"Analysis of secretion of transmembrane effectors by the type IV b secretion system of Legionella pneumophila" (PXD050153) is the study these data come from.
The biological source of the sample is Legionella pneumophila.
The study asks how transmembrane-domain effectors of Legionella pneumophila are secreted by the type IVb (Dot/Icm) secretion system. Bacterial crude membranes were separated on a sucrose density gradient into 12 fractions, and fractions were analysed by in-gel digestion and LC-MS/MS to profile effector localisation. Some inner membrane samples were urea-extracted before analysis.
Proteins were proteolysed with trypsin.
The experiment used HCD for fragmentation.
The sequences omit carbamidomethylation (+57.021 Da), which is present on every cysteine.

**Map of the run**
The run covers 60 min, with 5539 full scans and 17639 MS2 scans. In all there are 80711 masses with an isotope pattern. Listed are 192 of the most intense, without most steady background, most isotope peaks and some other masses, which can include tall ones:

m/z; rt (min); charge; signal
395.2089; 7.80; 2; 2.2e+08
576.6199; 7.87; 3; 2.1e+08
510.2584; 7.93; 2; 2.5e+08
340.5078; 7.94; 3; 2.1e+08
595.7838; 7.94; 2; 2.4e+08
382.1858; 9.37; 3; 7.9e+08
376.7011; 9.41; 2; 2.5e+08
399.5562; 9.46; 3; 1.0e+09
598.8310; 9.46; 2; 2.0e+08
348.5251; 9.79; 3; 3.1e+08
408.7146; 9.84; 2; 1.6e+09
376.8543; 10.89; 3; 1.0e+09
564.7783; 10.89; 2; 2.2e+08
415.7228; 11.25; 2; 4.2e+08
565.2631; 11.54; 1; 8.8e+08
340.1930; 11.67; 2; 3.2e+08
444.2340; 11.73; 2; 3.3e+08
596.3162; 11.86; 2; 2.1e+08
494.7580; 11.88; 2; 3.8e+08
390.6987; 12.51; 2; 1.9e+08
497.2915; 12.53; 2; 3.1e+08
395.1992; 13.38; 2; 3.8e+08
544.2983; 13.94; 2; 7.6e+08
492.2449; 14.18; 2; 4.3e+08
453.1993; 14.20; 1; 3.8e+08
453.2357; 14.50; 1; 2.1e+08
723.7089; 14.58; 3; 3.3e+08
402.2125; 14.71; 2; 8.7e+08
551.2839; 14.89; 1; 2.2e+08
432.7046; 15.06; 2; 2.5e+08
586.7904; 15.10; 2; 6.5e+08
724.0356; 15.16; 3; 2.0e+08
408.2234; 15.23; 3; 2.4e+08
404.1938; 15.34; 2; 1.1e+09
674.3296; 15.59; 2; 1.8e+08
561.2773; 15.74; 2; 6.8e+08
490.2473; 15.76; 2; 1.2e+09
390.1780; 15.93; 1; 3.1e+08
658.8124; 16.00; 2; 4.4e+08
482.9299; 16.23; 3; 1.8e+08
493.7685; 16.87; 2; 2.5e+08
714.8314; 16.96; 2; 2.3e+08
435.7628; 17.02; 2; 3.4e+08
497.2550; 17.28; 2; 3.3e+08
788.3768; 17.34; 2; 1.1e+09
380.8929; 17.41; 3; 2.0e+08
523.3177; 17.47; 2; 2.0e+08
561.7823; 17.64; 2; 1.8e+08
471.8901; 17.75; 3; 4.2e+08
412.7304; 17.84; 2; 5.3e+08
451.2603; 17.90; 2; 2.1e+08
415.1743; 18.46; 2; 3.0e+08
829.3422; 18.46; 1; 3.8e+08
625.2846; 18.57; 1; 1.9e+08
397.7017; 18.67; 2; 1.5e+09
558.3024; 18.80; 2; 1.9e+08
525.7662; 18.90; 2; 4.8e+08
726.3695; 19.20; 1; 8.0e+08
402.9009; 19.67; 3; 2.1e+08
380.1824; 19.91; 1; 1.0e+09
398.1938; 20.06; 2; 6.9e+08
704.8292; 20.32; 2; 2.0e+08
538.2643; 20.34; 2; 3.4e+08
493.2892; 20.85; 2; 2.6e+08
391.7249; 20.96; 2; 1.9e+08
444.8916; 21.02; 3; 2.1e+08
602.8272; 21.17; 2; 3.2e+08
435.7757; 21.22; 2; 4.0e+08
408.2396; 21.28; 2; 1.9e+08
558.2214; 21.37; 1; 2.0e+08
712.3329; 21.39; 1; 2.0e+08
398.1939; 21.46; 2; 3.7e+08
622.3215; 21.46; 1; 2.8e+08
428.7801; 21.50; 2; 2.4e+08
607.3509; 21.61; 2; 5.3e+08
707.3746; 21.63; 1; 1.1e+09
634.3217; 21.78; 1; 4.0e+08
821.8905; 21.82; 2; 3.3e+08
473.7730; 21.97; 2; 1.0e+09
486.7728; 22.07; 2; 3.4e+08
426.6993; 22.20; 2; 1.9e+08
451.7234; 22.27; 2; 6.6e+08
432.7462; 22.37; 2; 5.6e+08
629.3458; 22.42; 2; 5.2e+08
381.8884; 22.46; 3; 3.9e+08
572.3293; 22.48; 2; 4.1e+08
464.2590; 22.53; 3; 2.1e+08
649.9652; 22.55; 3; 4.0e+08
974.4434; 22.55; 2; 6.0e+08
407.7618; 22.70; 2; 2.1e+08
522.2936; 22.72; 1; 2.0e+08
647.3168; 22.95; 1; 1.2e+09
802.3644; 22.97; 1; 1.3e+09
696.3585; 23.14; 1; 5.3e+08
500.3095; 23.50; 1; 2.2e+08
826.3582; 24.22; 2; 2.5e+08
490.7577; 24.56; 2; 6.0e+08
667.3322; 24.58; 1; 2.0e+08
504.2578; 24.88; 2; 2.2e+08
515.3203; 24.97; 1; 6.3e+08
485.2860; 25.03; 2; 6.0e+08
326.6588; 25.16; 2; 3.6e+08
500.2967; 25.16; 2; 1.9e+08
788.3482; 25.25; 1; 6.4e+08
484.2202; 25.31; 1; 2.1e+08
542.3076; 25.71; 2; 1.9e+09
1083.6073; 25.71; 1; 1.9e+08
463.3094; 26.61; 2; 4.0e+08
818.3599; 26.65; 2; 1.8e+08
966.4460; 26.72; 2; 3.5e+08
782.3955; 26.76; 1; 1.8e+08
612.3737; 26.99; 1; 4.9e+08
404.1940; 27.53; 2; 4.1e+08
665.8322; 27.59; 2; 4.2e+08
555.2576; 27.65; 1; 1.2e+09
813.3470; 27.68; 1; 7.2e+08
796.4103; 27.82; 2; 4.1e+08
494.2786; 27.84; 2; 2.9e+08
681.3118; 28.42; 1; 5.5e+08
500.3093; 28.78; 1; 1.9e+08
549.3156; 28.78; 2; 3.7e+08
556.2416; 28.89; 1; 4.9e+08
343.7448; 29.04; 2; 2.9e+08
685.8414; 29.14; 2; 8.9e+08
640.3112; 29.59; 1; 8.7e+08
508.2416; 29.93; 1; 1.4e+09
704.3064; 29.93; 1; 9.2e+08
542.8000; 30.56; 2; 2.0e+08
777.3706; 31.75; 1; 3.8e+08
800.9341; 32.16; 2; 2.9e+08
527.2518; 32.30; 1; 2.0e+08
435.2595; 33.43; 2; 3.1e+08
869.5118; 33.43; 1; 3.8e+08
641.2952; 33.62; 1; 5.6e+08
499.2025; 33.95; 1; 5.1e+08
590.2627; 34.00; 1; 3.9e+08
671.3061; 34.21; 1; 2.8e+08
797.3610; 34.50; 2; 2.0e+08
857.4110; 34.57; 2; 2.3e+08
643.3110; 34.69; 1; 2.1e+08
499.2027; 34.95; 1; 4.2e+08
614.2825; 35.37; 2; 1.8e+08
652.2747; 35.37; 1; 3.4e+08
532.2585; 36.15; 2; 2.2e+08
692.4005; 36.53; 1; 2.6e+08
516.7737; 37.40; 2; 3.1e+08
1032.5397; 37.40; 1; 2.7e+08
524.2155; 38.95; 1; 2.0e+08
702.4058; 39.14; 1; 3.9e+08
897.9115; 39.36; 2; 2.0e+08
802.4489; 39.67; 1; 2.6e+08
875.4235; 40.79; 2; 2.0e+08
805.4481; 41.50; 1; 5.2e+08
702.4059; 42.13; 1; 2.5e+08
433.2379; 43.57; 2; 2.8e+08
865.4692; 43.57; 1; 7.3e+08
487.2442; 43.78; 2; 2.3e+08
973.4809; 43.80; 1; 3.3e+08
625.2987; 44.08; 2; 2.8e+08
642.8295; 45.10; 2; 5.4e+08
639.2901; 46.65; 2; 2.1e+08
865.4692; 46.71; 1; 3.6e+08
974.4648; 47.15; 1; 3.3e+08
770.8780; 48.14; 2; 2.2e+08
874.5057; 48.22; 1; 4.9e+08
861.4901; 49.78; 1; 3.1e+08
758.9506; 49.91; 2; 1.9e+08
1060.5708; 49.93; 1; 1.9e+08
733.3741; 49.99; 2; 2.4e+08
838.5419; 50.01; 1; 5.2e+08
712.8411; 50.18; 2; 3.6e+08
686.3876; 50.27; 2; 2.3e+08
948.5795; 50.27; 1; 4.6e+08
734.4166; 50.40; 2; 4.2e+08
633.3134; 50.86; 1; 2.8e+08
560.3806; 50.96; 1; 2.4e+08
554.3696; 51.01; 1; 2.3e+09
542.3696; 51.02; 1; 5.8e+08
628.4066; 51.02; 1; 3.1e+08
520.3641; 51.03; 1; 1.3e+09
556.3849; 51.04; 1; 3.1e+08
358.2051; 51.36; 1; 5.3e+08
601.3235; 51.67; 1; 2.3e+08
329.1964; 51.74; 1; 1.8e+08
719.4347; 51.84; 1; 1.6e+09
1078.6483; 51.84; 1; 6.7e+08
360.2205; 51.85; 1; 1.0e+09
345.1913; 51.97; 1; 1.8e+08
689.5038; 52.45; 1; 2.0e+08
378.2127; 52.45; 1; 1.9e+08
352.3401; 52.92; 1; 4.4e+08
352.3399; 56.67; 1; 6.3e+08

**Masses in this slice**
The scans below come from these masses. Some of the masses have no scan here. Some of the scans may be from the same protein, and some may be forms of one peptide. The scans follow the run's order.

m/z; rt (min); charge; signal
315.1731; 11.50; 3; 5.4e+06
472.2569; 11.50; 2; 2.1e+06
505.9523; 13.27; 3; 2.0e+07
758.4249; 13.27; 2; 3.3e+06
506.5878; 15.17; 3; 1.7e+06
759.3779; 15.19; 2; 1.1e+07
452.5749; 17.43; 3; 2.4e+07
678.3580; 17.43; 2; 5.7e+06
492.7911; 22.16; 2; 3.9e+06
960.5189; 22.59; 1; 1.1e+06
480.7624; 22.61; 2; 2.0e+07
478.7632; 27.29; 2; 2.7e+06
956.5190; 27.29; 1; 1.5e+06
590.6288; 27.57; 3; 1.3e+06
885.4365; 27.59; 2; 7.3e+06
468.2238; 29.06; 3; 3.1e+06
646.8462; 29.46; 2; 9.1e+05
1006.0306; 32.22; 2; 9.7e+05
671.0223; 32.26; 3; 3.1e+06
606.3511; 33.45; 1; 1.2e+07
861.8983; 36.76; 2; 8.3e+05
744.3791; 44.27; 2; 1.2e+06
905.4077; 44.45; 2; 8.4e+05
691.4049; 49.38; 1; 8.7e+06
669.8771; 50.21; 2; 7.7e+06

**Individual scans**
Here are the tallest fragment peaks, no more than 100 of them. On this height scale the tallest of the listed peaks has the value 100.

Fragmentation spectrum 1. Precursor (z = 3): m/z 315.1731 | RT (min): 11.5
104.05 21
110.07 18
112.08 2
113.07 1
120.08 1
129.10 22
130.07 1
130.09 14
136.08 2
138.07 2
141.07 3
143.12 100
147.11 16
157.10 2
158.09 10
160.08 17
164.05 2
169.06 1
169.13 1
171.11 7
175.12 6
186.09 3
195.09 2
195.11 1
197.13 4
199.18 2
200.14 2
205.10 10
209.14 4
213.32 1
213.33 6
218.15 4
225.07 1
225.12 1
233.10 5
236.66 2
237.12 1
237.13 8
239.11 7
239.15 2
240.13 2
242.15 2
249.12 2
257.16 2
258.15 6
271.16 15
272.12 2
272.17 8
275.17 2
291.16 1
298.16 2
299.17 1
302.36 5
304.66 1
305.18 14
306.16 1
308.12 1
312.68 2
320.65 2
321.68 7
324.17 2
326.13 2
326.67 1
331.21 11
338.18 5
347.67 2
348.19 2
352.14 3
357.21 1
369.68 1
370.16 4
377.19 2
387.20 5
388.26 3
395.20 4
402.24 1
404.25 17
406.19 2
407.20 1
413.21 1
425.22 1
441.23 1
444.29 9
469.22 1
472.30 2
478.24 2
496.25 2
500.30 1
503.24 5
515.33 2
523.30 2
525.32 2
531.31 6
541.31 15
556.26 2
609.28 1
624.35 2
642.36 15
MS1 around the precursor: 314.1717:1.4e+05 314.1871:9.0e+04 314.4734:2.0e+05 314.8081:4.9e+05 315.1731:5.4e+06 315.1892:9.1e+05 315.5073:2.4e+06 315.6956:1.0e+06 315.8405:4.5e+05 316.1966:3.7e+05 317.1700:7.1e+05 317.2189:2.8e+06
Labelled peaks:
- 147.11: y1
- 218.15: y2
- 305.18: y3
- 404.25: y4
- 541.31: y5
- 271.16: y5++
- 642.36: y6
- 321.68: y6++
- 387.20: y7++
- 171.11: b2
- 129.10: y1-H2O
- 130.09: y1-NH3
- 200.14: y2-H2O
- 523.30: y5-H2O
- 624.35: y6-H2O
- 312.68: y6-H2O++
- 143.12: a2
- 205.10: internal MT-CO
- 209.14: internal HV-CO
- 233.10: internal MT
- 237.13: internal HV
- 239.11: internal TH
- 240.13: internal VSA-H2O
- 258.15: internal VSA
- 306.16: internal HVS-H2O
- 324.17: internal HVS
- 338.18: internal THV
- 352.14: internal MTH-H2O
- 370.16: internal MTH
- 395.20: internal HVSA
- 425.22: internal THVS
- 469.22: internal MTHV
- 104.05: immonium M
- 110.07: immonium H
Potential peptides: {"GIMTHVSAK": "99%"}

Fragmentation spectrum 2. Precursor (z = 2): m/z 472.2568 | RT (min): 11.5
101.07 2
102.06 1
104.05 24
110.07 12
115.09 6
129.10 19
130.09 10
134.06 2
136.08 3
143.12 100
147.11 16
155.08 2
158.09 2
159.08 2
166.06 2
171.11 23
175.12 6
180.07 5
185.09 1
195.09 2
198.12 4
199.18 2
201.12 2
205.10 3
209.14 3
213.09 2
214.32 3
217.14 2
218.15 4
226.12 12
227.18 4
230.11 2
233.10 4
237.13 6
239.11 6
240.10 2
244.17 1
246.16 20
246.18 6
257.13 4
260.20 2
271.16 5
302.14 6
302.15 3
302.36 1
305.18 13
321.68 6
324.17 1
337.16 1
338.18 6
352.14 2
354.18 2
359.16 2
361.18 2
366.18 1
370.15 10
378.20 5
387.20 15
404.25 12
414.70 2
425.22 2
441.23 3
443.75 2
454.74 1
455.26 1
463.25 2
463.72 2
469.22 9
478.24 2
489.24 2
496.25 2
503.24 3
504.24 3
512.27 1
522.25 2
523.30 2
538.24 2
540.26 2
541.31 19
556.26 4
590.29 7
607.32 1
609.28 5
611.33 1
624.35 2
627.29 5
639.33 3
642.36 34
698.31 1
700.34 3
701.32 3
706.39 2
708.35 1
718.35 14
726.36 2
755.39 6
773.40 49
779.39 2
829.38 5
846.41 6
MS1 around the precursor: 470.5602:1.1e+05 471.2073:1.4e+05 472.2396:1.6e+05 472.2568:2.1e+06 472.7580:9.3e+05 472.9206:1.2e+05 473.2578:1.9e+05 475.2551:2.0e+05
Same neutral mass as scan 1, at another charge and at about the same time. Shared peaks include that scan's y2, y3, y4, y5, y5++, y6, y6++ and y7++.
Labelled peaks:
- 147.11: y1
- 218.15: y2
- 305.18: y3
- 404.25: y4
- 541.31: y5
- 271.16: y5++
- 642.36: y6
- 321.68: y6++
- 773.40: y7
- 387.20: y7++
- 443.75: y8++
- 171.11: b2
- 302.15: b3
- 540.26: b5
- 639.33: b6
- 726.36: b7
- 129.10: y1-H2O
- 130.09: y1-NH3
- 201.12: y2-NH3
- 523.30: y5-H2O
- 624.35: y6-H2O
- 755.39: y7-H2O
- 378.20: y7-H2O++
- 522.25: b5-H2O
- 708.35: b7-H2O
- 779.39: b8-H2O
- 143.12: a2
- 512.27: a5
- 611.33: a6
- 463.25: p-H2O++
- 159.08: internal SA
- 205.10: internal MT-CO
- 209.14: internal HV-CO
- 233.10: internal MT
- 237.13: internal HV
- 239.11: internal TH
- 324.17: internal HVS
- 338.18: internal THV
- 352.14: internal MTH-H2O
- 370.15: internal MTH
- 425.22: internal THVS
- 469.22: internal MTHV
- 104.05: immonium M
- 110.07: immonium H
Potential peptides: {"GIMTHVSAK": "99%"}

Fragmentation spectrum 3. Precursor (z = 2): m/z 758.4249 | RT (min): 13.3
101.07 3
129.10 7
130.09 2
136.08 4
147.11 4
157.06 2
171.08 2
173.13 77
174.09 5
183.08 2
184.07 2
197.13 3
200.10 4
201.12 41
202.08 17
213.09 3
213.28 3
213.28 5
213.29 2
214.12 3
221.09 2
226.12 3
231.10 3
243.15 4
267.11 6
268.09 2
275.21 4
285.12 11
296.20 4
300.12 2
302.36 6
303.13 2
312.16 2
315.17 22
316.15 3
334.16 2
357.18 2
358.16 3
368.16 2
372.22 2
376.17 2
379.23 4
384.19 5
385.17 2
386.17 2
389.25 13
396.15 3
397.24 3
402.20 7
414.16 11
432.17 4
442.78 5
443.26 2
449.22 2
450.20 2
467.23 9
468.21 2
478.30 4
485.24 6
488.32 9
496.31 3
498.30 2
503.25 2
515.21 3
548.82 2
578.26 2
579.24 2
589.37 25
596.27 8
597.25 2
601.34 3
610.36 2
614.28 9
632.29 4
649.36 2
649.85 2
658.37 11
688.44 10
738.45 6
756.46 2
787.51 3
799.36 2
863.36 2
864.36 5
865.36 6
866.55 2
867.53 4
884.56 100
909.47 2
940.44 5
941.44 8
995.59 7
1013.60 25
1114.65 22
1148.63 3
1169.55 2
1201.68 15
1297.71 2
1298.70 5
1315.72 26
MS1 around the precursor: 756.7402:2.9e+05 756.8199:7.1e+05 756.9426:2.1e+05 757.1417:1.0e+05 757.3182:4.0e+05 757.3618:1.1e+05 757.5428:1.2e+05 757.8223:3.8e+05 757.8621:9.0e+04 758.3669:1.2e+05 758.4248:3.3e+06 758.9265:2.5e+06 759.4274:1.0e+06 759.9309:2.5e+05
Labelled peaks:
- 147.11: y1
- 275.21: y2
- 389.25: y3
- 488.32: y4
- 589.37: y5
- 688.44: y6
- 787.51: y7
- 884.56: y8
- 442.78: y8++
- 1013.60: y9
- 1114.65: y10
- 1201.68: y11
- 601.34: y11++
- 1315.72: y12
- 658.37: y12++
- 201.12: b2
- 315.17: b3
- 402.20: b4
- 503.25: b5
- 632.29: b6
- 129.10: y1-H2O
- 130.09: y1-NH3
- 372.22: y3-NH3
- 866.55: y8-H2O
- 867.53: y8-NH3
- 995.59: y9-H2O
- 498.30: y9-H2O++
- 548.82: y10-H2O++
- 1297.71: y12-H2O
- 1298.70: y12-NH3
- 649.36: y12-H2O++
- 649.85: y12-NH3++
- 384.19: b4-H2O
- 385.17: b4-NH3
- 485.24: b5-H2O
- 614.28: b6-H2O
- 909.47: b9-H2O
- 173.13: a2
- 174.09: internal NS-CO
- 184.07: internal NS-H2O
- 197.13: internal PV
- 202.08: internal NS
- 213.09: internal TE-H2O
- 214.12: internal VN
- 231.10: internal TE
- 243.15: internal NK
- 285.12: internal NST-H2O
- 296.20: internal PVV
- 303.13: internal NST
- 397.24: internal PVVT
- 432.17: internal NSTE
- 443.26: internal TVNK
- 496.31: internal PVVTV
- 610.36: internal PVVTVN
Potential peptides: {"TVNSTEPVVTVNKK": "99%"}

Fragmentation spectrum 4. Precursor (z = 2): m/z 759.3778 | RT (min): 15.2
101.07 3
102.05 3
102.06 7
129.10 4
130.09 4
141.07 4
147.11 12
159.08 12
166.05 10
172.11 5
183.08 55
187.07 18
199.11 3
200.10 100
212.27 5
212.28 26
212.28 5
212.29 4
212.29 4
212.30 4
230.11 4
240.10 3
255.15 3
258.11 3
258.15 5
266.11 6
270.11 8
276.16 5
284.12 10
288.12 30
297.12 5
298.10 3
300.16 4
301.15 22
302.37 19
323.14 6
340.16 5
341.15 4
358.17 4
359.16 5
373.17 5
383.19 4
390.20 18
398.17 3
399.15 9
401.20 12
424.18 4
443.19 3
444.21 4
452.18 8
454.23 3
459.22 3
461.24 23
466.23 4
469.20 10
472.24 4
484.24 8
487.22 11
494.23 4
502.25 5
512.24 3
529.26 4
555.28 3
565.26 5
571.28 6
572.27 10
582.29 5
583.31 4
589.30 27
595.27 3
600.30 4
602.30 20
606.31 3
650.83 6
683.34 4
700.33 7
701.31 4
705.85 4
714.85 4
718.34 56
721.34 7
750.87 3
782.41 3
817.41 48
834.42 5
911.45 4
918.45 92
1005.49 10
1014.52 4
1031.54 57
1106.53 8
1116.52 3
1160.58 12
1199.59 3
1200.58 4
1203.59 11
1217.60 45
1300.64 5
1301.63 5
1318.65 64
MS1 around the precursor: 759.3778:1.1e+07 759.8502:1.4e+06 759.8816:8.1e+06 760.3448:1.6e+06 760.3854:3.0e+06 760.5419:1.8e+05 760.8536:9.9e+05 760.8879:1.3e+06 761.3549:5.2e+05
Labelled peaks:
- 147.11: y1
- 276.16: y2
- 390.20: y3
- 461.24: y4
- 589.30: y5
- 718.34: y6
- 817.41: y7
- 918.45: y8
- 1031.54: y9
- 1160.58: y10
- 1217.60: y11
- 1318.65: y12
- 200.10: b2
- 301.15: b3
- 358.17: b4
- 487.22: b5
- 600.30: b6
- 129.10: y1-H2O
- 130.09: y1-NH3
- 258.15: y2-H2O
- 373.17: y3-NH3
- 444.21: y4-NH3
- 571.28: y5-H2O
- 572.27: y5-NH3
- 700.33: y6-H2O
- 701.31: y6-NH3
- 1014.52: y9-NH3
- 1199.59: y11-H2O
- 1200.58: y11-NH3
- 1300.64: y12-H2O
- 1301.63: y12-NH3
- 650.83: y12-H2O++
- 714.85: y13-H2O++
- 183.08: b2-NH3
- 284.12: b3-NH3
- 340.16: b4-H2O
- 341.15: b4-NH3
- 469.20: b5-H2O
- 582.29: b6-H2O
- 683.34: b7-H2O
- 782.41: b8-H2O
- 911.45: b9-H2O
- 172.11: a2
- 459.22: a5
- 141.07: internal TG-H2O
- 159.08: internal TG
- 187.07: internal GE
- 230.11: internal QT
- 240.10: internal EQ-H2O
- 258.11: internal EQ
- 270.11: internal TGE-H2O
- 288.12: internal TGE
- 300.16: internal GEL
- 401.20: internal TGEL
- 443.19: internal EQAN
- 101.07: immonium Q
- 102.06: immonium E
Potential peptides: {"AQTGELTVEQANEK": "99%"}

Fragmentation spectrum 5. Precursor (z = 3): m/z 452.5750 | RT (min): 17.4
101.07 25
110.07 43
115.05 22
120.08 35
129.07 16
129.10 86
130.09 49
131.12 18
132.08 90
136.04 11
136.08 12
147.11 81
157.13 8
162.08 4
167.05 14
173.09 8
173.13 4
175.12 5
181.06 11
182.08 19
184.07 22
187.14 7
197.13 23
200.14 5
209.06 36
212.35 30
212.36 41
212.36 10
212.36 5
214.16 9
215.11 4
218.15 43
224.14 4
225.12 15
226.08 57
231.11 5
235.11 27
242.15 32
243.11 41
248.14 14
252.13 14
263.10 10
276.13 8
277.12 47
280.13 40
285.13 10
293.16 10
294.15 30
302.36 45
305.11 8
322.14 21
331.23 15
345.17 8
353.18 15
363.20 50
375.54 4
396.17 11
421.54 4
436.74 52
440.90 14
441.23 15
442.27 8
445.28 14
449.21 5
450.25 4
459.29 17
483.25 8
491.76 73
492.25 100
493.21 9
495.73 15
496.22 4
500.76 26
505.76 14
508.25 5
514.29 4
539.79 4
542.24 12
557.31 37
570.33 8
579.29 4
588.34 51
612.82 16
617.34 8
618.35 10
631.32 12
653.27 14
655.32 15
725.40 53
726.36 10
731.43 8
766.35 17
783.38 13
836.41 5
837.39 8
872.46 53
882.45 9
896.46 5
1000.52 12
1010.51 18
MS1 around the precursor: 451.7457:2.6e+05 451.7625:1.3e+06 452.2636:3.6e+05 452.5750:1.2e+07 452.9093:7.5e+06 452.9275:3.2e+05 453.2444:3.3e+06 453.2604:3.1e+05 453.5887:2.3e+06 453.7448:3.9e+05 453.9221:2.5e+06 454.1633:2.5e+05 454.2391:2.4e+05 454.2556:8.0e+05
Labelled peaks:
- 147.11: y1
- 218.15: y2
- 331.23: y3
- 459.29: y4
- 588.34: y5
- 725.40: y6
- 363.20: y6++
- 872.46: y7
- 436.74: y7++
- 1000.52: y8
- 500.76: y8++
- 557.31: y9++
- 243.11: b2
- 631.32: b5
- 449.21: b7++
- 129.10: y1-H2O
- 130.09: y1-NH3
- 200.14: y2-H2O
- 442.27: y4-NH3
- 570.33: y5-H2O
- 491.76: y8-H2O++
- 492.25: y8-NH3++
- 612.82: y10-NH3++
- 226.08: b2-NH3
- 215.11: a2
- 214.16: internal QI-CO
- 242.15: internal QI
- 248.14: internal QF-CO
- 276.13: internal QF
- 285.13: internal FH
- 508.25: internal HEQL
- 542.24: internal QFHE
- 101.07: immonium Q
- 110.07: immonium H
- 120.08: immonium F
Potential peptides: {"NQIQFHEQLAK": "99%"}

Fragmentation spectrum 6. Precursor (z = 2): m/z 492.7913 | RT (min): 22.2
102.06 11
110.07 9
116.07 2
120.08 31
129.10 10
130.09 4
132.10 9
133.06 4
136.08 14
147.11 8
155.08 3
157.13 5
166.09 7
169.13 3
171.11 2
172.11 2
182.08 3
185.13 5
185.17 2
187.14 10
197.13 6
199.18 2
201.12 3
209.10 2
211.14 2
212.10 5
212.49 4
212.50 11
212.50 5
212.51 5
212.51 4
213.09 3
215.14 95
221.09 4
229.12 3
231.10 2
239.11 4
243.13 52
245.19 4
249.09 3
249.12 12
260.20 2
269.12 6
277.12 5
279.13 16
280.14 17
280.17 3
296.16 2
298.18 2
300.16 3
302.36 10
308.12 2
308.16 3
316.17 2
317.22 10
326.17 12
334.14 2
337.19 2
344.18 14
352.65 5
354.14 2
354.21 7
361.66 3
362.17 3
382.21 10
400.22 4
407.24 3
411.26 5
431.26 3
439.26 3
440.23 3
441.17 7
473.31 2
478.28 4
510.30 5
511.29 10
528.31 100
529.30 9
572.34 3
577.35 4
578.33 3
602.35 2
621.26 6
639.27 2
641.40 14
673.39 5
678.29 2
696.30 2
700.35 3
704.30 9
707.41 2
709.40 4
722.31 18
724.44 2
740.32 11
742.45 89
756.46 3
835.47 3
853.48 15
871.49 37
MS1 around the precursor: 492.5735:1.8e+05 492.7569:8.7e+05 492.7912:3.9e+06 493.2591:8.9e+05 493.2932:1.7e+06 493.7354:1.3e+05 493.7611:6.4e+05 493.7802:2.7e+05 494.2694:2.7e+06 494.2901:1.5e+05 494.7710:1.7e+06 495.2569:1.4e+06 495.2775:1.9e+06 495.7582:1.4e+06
Labelled peaks:
- 147.11: y1
- 260.20: y2
- 317.22: y3
- 431.26: y4
- 528.31: y5
- 641.40: y6
- 742.45: y7
- 871.49: y8
- 243.13: b2
- 344.18: b3
- 129.10: y1-H2O
- 130.09: y1-NH3
- 511.29: y5-NH3
- 724.44: y7-H2O
- 853.48: y8-H2O
- 326.17: b3-H2O
- 439.26: b4-H2O
- 215.14: a2
- 171.11: internal GL
- 211.14: internal LP
- 212.10: internal PN
- 213.09: internal ET-H2O
- 231.10: internal ET
- 269.12: internal PNG
- 382.21: internal LPNG
- 102.06: immonium E
Potential peptides: {"IETLPNGLK": "99%"}

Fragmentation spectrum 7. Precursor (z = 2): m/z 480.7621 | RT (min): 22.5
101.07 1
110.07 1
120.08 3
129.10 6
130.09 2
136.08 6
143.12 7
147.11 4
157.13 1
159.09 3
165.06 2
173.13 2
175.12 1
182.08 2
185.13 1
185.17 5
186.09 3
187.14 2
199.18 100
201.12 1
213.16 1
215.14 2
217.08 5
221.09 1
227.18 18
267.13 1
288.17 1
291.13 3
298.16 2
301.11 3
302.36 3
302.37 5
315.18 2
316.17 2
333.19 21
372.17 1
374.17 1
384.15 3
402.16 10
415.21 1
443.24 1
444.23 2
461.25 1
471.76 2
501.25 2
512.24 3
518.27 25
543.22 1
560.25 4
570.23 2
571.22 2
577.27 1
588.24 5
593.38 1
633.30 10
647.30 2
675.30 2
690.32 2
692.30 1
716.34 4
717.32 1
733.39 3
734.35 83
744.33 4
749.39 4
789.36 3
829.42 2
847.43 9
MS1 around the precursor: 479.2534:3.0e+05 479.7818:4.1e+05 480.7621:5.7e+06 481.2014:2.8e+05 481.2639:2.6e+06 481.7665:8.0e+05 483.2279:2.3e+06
Labelled peaks:
- 147.11: y1
- 333.19: y2
- 461.25: y3
- 518.27: y4
- 633.30: y5
- 734.35: y6
- 847.43: y7
- 227.18: b2
- 129.10: y1-H2O
- 130.09: y1-NH3
- 315.18: y2-H2O
- 316.17: y2-NH3
- 443.24: y3-H2O
- 444.23: y3-NH3
- 501.25: y4-NH3
- 716.34: y6-H2O
- 717.32: y6-NH3
- 829.42: y7-H2O
- 415.21: y7-H2O++
- 199.18: a2
- 471.76: p-H2O++
- 186.09: internal GQ
- 187.14: internal IT-CO
- 215.14: internal IT
- 217.08: internal TD
- 301.11: internal DGQ
- 372.17: internal GQW
- 402.16: internal TDGQ
- 101.07: immonium Q
- 159.09: immonium W
Potential peptides: {"LITDGQWK": "99%"}

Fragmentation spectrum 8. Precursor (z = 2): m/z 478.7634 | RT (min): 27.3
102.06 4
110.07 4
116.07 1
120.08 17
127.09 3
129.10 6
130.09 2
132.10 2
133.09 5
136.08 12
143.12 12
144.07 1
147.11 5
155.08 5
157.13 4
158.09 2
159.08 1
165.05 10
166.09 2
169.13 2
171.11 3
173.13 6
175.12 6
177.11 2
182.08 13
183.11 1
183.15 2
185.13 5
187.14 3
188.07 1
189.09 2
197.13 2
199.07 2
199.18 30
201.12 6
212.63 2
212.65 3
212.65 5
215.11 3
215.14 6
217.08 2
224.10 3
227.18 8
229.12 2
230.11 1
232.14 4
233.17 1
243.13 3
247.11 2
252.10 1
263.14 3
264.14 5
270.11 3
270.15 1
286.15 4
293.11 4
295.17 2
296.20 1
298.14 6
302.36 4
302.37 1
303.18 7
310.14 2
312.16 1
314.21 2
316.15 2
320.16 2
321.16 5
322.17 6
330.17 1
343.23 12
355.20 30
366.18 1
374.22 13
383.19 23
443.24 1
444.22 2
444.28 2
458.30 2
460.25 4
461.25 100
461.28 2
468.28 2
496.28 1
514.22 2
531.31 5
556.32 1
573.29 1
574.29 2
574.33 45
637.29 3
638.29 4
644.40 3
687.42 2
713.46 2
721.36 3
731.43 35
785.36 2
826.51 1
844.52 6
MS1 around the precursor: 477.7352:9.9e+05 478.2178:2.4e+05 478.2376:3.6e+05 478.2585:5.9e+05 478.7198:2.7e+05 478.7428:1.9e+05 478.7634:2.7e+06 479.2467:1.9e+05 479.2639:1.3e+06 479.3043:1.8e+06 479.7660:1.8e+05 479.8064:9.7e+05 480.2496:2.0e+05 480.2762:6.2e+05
Labelled peaks:
- 175.12: y1
- 232.14: y2
- 303.18: y3
- 374.22: y4
- 461.25: y5
- 574.33: y6
- 687.42: y7
- 199.07: b2
- 270.11: b3
- 383.19: b4
- 496.28: b5
- 158.09: y1-NH3
- 215.11: y2-NH3
- 286.15: y3-NH3
- 443.24: y5-H2O
- 444.22: y5-NH3
- 556.32: y6-H2O
- 252.10: b3-H2O
- 355.20: a4
- 468.28: a5
- 230.11: internal SAA
- 296.20: internal LIS-H2O
- 314.21: internal LIS
Potential peptides: {"[-17.0265]-QSALISAAGR": "99%"}

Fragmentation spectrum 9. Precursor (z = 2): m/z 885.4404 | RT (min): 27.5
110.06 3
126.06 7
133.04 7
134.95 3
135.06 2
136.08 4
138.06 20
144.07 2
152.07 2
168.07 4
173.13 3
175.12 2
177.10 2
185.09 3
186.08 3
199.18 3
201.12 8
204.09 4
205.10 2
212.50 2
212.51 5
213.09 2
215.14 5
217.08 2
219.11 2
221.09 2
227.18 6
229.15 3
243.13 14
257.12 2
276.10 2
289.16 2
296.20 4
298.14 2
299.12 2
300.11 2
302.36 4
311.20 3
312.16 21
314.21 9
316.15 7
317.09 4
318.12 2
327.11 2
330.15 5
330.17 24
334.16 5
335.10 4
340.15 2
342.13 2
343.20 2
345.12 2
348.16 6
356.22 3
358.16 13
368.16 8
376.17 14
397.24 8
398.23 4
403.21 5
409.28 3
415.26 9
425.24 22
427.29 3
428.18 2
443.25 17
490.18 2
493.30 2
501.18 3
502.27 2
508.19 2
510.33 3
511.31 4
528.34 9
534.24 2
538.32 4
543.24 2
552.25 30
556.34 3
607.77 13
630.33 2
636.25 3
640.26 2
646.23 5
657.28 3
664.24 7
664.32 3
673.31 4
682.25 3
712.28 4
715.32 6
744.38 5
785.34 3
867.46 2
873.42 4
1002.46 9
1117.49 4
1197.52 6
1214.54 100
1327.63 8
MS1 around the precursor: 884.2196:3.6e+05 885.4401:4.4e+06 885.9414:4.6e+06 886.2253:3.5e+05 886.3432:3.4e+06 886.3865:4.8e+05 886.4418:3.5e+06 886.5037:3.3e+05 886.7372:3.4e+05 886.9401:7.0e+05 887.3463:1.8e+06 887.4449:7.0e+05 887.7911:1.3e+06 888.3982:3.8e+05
Labelled peaks:
- 175.12: y1
- 289.16: y2
- 403.21: y3
- 502.27: y4
- 630.33: y5
- 744.38: y6
- 873.42: y7
- 1002.46: y8
- 1117.49: y9
- 1214.54: y10
- 607.77: y10++
- 1327.63: y11
- 664.32: y11++
- 243.13: b2
- 330.17: b3
- 443.25: b4
- 556.34: b5
- 1197.52: y10-NH3
- 312.16: b3-H2O
- 425.24: b4-H2O
- 538.32: b5-H2O
- 215.14: a2
- 415.26: a4
- 528.34: a5
- 173.13: internal SL-CO
- 185.09: internal PD-CO
- 199.18: internal LL-CO
- 201.12: internal SL
- 213.09: internal PD
- 217.08: internal ES
- 227.18: internal LL
- 296.20: internal SLL-H2O
- 314.21: internal SLL
- 342.13: internal PDE
Potential peptides: {"LESLLPDEENQVNNR": "99%"}

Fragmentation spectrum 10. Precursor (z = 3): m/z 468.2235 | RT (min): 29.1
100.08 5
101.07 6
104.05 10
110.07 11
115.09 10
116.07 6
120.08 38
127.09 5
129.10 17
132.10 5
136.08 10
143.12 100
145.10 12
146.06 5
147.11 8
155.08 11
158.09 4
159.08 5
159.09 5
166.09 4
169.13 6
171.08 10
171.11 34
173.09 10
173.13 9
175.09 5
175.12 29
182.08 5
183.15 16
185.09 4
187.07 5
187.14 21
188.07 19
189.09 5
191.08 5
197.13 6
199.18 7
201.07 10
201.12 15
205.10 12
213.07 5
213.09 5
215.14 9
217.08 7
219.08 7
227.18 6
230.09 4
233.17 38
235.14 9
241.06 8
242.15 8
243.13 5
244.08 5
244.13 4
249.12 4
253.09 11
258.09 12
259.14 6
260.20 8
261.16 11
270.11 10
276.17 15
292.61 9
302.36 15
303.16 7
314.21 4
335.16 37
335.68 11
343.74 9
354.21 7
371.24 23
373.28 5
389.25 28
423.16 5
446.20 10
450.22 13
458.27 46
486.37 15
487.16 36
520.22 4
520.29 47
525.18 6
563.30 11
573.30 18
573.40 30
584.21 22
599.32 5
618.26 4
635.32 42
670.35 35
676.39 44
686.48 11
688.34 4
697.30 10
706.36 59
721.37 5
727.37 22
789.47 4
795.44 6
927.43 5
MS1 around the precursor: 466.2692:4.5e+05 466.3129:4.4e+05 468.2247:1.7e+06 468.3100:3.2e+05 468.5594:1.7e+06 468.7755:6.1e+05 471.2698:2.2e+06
Labelled peaks:
- 175.12: y1
- 276.17: y2
- 389.25: y3
- 520.29: y4
- 635.32: y5
- 706.36: y6
- 487.16: b4
- 244.08: b4++
- 584.21: b5
- 292.61: b5++
- 697.30: b6
- 158.09: y1-NH3
- 259.14: y2-NH3
- 371.24: y3-H2O
- 688.34: y6-H2O
- 171.08: b2-CH4SO
- 423.16: b4-CH4SO
- 520.22: b5-CH4SO
- 104.05: immonium M
- 110.07: immonium H
Potential peptides: {"SM[+15.9949]HDPIADMLTR": "98%"}

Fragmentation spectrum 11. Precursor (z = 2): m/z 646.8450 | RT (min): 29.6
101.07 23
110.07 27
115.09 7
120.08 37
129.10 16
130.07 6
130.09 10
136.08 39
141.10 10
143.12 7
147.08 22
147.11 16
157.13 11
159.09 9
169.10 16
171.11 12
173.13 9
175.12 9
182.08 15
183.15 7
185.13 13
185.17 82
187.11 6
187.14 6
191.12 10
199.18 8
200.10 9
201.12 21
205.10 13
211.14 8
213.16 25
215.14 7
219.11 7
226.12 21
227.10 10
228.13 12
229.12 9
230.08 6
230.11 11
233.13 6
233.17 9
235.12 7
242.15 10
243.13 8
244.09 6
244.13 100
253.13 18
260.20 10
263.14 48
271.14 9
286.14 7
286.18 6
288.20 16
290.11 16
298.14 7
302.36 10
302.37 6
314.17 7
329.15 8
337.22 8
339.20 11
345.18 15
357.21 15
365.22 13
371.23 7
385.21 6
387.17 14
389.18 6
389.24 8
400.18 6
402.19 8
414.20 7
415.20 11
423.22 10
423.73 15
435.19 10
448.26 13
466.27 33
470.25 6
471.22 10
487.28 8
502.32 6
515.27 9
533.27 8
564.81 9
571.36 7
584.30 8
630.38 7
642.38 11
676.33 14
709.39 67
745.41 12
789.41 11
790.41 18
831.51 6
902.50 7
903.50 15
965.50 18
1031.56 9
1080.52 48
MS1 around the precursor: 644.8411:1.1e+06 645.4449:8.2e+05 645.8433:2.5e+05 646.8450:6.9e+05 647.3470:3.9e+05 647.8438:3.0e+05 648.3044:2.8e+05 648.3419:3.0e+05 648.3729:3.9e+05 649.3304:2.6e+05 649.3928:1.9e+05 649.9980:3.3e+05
Labelled peaks:
- 147.11: y1
- 260.20: y2
- 389.24: y3
- 502.32: y4
- 630.38: y5
- 745.41: y6
- 965.50: y8
- 1080.52: y9
- 213.16: b2
- 385.21: b4
- 129.10: y1-H2O
- 130.09: y1-NH3
- 371.23: y3-H2O
- 185.17: a2
- 357.21: a4
- 286.14: internal LDG
- 101.07: immonium Q
- 136.08: immonium Y
Potential peptides: {"VLDGYDQIEIK": "99%"}

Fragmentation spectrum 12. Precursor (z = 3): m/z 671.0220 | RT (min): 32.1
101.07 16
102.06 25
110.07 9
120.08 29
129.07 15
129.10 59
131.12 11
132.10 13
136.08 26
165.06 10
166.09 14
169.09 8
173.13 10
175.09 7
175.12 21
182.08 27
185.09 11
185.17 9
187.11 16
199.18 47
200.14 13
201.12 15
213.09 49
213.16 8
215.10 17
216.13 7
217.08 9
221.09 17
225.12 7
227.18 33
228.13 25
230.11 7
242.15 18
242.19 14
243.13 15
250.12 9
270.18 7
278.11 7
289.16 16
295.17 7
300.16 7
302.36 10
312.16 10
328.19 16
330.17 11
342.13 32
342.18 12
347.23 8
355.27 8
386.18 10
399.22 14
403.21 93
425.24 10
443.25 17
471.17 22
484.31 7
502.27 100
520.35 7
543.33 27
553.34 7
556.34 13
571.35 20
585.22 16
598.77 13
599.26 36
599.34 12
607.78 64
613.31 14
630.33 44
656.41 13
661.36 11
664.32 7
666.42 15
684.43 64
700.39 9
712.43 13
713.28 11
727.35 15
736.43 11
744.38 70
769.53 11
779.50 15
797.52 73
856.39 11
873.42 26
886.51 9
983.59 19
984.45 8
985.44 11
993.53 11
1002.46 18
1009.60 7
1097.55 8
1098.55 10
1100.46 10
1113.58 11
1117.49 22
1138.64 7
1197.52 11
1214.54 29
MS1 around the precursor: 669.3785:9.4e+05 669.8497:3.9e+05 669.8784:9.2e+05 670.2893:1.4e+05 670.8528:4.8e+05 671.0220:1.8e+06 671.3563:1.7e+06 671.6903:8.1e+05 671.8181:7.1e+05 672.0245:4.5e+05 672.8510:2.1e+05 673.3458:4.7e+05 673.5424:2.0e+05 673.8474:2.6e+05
Relative to scan 9, the neutral mass is about 241.18 Da heavier. The peaks in common include that scan's y5, y6, y7, y8, y9, y10, y10++ and y11++. Moved by the same mass: that scan's b2 to 484.31 (b4 here), b3 to 571.35 (b5 here), b4 to 684.43 (b6 here), b5 to 797.52 (b7 here).
Labelled peaks:
- 175.12: y1
- 289.16: y2
- 403.21: y3
- 502.27: y4
- 630.33: y5
- 744.38: y6
- 873.42: y7
- 1002.46: y8
- 1117.49: y9
- 1214.54: y10
- 607.78: y10++
- 664.32: y11++
- 242.19: b2
- 355.27: b3
- 484.31: b4
- 571.35: b5
- 684.43: b6
- 797.52: b7
- 1009.60: b9
- 1138.64: b10
- 386.18: y3-NH3
- 613.31: y5-NH3
- 727.35: y6-NH3
- 856.39: y7-NH3
- 984.45: y8-H2O
- 985.44: y8-NH3
- 1100.46: y9-NH3
- 1197.52: y10-NH3
- 598.77: y10-H2O++
- 599.26: y10-NH3++
- 553.34: b5-H2O
- 666.42: b6-H2O
- 779.50: b7-H2O
- 173.13: internal SL-CO
- 185.09: internal PD-CO
- 199.18: internal LL-CO
- 200.14: internal QV-CO
- 201.12: internal SL
- 213.09: internal PD
- 217.08: internal ES
- 225.12: internal LE-H2O
- 227.18: internal LL
- 228.13: internal QV
- 243.13: internal LE
- 312.16: internal LES-H2O
- 330.17: internal LES
- 342.13: internal PDE
- 342.18: internal NQV
- 443.25: internal LESL
- 471.17: internal PDEE
- 585.22: internal PDEEN
- 713.28: internal PDEENQ
- 101.07: immonium Q
- 102.06: immonium E
Potential peptides: {"IKLESLLPDEENQVNNR": "98%"}

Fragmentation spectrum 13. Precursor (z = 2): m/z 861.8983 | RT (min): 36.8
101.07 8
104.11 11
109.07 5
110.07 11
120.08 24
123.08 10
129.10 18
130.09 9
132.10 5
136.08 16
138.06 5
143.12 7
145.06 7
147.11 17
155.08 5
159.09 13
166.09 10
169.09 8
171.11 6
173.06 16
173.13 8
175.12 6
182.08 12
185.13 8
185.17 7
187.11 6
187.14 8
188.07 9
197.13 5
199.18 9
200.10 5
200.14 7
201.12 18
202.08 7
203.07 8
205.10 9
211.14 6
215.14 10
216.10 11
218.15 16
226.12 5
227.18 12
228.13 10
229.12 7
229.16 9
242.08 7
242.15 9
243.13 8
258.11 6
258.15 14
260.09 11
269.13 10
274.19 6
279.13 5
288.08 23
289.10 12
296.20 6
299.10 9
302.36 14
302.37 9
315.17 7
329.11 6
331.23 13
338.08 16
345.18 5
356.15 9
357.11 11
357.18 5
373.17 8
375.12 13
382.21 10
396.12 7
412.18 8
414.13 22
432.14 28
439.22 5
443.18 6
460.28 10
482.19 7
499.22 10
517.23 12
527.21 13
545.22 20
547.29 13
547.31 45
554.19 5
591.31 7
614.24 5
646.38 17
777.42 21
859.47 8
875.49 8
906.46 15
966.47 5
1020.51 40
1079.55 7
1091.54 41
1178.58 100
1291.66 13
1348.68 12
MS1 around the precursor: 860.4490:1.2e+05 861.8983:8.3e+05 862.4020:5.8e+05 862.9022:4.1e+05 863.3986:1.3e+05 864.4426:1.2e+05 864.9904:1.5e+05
Labelled peaks:
- 147.11: y1
- 218.15: y2
- 331.23: y3
- 460.28: y4
- 547.31: y5
- 646.38: y6
- 777.42: y7
- 906.46: y8
- 1020.51: y9
- 1091.54: y10
- 1178.58: y11
- 1291.66: y12
- 1348.68: y13
- 173.06: b2
- 288.08: b3
- 375.12: b4
- 432.14: b5
- 545.22: b6
- 129.10: y1-H2O
- 130.09: y1-NH3
- 200.14: y2-H2O
- 201.12: y2-NH3
- 357.11: b4-H2O
- 414.13: b5-H2O
- 527.21: b6-H2O
- 614.24: b7-H2O
- 145.06: a2
- 260.09: a3
- 517.23: a6
- 143.12: internal GL-CO
- 171.11: internal GL
- 185.13: internal LA
- 187.11: internal VS
- 203.07: internal DS
- 215.14: internal EL-CO
- 243.13: internal EL
- 258.15: internal SGL
- 345.18: internal SGLS
- 373.17: internal DSGL
Potential peptides: {"DGDSGLSANEMVSELAK": "99%"}

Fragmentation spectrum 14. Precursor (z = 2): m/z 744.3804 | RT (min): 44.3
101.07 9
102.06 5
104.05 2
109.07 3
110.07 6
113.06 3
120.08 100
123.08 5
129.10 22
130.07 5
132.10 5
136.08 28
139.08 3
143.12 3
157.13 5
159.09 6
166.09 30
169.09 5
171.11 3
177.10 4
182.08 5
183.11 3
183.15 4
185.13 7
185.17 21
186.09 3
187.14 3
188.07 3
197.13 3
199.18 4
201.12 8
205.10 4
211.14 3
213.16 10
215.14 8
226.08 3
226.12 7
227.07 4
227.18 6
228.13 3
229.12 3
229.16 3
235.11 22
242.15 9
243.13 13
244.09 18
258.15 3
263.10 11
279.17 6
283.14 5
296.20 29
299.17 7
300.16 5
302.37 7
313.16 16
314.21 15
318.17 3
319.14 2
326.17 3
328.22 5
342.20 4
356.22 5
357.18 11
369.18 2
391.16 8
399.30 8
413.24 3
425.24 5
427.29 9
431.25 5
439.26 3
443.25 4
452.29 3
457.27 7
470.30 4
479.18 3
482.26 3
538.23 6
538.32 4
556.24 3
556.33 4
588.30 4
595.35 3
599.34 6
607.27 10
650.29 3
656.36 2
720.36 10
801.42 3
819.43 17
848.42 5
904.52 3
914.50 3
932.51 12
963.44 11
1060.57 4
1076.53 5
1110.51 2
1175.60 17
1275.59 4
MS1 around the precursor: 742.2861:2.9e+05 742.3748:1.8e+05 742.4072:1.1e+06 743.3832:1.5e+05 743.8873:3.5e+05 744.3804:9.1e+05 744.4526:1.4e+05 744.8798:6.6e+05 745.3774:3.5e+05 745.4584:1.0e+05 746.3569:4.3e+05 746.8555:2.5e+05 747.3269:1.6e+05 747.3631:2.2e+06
Labelled peaks:
- 166.09: y1
- 313.16: y2
- 556.24: y4
- 1275.59: y10
- 213.16: b2
- 470.30: b4
- 599.34: b5
- 656.36: b6
- 819.43: b7
- 932.51: b8
- 1060.57: b9
- 1175.60: b10
- 588.30: b10++
- 538.23: y4-H2O
- 452.29: b4-H2O
- 801.42: b7-H2O
- 914.50: b8-H2O
- 185.17: a2
- 904.52: a8
- 357.18: internal IQD
- 391.16: internal QDF
- 479.18: internal EEGY
- 101.07: immonium Q
- 102.06: immonium E
- 120.08: immonium F
- 136.08: immonium Y
Potential peptides: {"VLKEEGYIQDFF": "99%"}

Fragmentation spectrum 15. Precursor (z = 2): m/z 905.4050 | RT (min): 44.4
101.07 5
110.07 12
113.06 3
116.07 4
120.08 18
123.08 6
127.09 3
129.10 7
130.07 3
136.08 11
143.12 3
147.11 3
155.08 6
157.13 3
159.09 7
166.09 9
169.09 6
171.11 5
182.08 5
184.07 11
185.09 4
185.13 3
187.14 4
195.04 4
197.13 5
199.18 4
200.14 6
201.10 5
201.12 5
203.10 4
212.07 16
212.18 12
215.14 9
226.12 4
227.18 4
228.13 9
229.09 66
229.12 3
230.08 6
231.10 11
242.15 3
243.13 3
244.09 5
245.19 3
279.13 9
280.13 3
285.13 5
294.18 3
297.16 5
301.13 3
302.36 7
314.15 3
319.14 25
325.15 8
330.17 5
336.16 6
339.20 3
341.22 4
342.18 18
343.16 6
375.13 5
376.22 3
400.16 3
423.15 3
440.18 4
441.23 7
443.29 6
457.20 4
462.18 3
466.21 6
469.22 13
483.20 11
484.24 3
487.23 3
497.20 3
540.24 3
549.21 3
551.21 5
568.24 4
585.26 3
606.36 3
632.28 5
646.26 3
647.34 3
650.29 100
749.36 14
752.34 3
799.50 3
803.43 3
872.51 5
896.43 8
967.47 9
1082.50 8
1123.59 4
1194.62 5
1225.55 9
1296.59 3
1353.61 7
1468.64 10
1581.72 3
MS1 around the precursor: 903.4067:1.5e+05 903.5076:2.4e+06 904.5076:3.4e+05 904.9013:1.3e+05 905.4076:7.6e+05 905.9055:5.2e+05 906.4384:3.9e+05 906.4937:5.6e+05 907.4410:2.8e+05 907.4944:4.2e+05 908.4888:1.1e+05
Labelled peaks: -
Potential peptides: unknown

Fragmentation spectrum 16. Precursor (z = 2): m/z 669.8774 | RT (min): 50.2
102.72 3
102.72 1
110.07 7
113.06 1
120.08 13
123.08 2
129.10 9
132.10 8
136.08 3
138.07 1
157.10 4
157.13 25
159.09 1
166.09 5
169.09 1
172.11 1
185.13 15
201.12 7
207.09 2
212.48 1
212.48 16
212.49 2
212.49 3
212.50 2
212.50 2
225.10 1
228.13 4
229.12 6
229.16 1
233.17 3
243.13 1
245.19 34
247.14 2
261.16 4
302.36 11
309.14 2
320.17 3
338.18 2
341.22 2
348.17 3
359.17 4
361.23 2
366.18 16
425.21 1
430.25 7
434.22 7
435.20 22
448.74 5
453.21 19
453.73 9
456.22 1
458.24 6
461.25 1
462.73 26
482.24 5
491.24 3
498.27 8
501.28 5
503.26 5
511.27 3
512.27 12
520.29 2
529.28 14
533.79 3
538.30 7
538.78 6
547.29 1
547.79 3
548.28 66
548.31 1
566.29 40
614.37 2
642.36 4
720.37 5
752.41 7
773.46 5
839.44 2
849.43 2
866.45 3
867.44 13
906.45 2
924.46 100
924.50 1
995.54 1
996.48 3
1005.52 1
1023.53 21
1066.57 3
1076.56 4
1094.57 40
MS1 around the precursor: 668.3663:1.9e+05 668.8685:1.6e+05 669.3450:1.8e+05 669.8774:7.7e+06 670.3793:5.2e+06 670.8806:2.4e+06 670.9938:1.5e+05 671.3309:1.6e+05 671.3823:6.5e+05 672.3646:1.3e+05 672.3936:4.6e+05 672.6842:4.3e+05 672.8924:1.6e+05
Labelled peaks:
- 132.10: y1
- 245.19: y2
- 773.46: y8
- 229.12: b2
- 366.18: b3
- 453.21: b4
- 566.29: b5
- 720.37: b7
- 867.44: b8
- 434.22: b8++
- 924.46: b9
- 462.73: b9++
- 1023.53: b10
- 512.27: b10++
- 1094.57: b11
- 547.79: b11++
- 348.17: b3-H2O
- 435.20: b4-H2O
- 548.28: b5-H2O
- 849.43: b8-H2O
- 425.21: b8-H2O++
- 906.45: b9-H2O
- 453.73: b9-H2O++
- 1005.52: b10-H2O
- 503.26: b10-H2O++
- 1076.56: b11-H2O
- 538.78: b11-H2O++
- 201.12: a2
- 338.18: a3
- 538.30: a5
- 839.44: a8
- 995.54: a10
- 1066.57: a11
- 129.10: internal GV-CO
- 157.10: internal GV
- 157.13: internal AI-CO
- 185.13: internal AI
- 207.09: internal HS-H2O
- 225.10: internal HS
- 228.13: internal GVA
- 341.22: internal GVAI
- 359.17: internal PGFG
- 458.24: internal PGFGV
- 529.28: internal PGFGVA
- 110.07: immonium H
- 120.08: immonium F
Potential peptides: {"DLHSIPGFGVAIL": "99%"}

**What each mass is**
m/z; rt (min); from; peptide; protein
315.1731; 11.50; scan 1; GIMTHVSAK; rpsH
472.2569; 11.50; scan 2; GIMTHVSAK; rpsH
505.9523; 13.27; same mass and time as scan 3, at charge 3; TVNSTEPVVTVNKK; Lipoprotein (Q5ZR88)
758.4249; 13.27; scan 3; TVNSTEPVVTVNKK; Lipoprotein (Q5ZR88)
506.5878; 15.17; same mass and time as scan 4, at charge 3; AQTGELTVEQANEK; Lipoprotein (Q5ZR88)
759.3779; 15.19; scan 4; AQTGELTVEQANEK; Lipoprotein (Q5ZR88)
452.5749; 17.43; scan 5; NQIQFHEQLAK; Lipoprotein (Q5ZR88)
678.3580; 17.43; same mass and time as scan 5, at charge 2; NQIQFHEQLAK; Lipoprotein (Q5ZR88)
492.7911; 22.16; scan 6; IETLPNGLK; rpsH
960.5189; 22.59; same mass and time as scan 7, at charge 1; LITDGQWK; Lipoprotein (Q5ZR88)
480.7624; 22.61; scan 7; LITDGQWK; Lipoprotein (Q5ZR88)
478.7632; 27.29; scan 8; [-17.0265]-QSALISAAGR; Lipoprotein (Q5ZR88)
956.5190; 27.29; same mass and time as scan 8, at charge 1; [-17.0265]-QSALISAAGR; Lipoprotein (Q5ZR88)
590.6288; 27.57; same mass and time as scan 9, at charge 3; LESLLPDEENQVNNR; Lipoprotein (Q5ZR88)
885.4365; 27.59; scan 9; LESLLPDEENQVNNR; Lipoprotein (Q5ZR88)
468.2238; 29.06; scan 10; SM[+15.9949]HDPIADMLTR; rpsH
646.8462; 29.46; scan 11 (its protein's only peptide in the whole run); VLDGYDQIEIK; lem20 (rests on one peptide)
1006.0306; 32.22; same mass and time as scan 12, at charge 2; IKLESLLPDEENQVNNR; Lipoprotein (Q5ZR88)
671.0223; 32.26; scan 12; IKLESLLPDEENQVNNR; Lipoprotein (Q5ZR88)
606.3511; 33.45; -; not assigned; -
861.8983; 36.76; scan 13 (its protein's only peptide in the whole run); DGDSGLSANEMVSELAK; dps (rests on one peptide)
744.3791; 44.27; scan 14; VLKEEGYIQDFF; rpsH
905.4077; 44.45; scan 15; not assigned; -
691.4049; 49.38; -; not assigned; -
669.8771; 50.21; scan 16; DLHSIPGFGVAIL; rpsH

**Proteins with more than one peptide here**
- Scans 1, 2, 6, 10, 14 and 16: 5 peptides of Small ribosomal subunit protein uS8 (rpsH, Q5ZYM9). These scans cover residues 2-13, 39-59, 93-105 and 110-118 of its 131 residues.
- Scans 3, 4, 5, 7, 8, 9 and 12: 7 peptides of Lipoprotein (lpg2995, Q5ZR88). These scans cover residues 26-39, 64-81, 88-101, 135-145 and 161-177 of its 603 residues.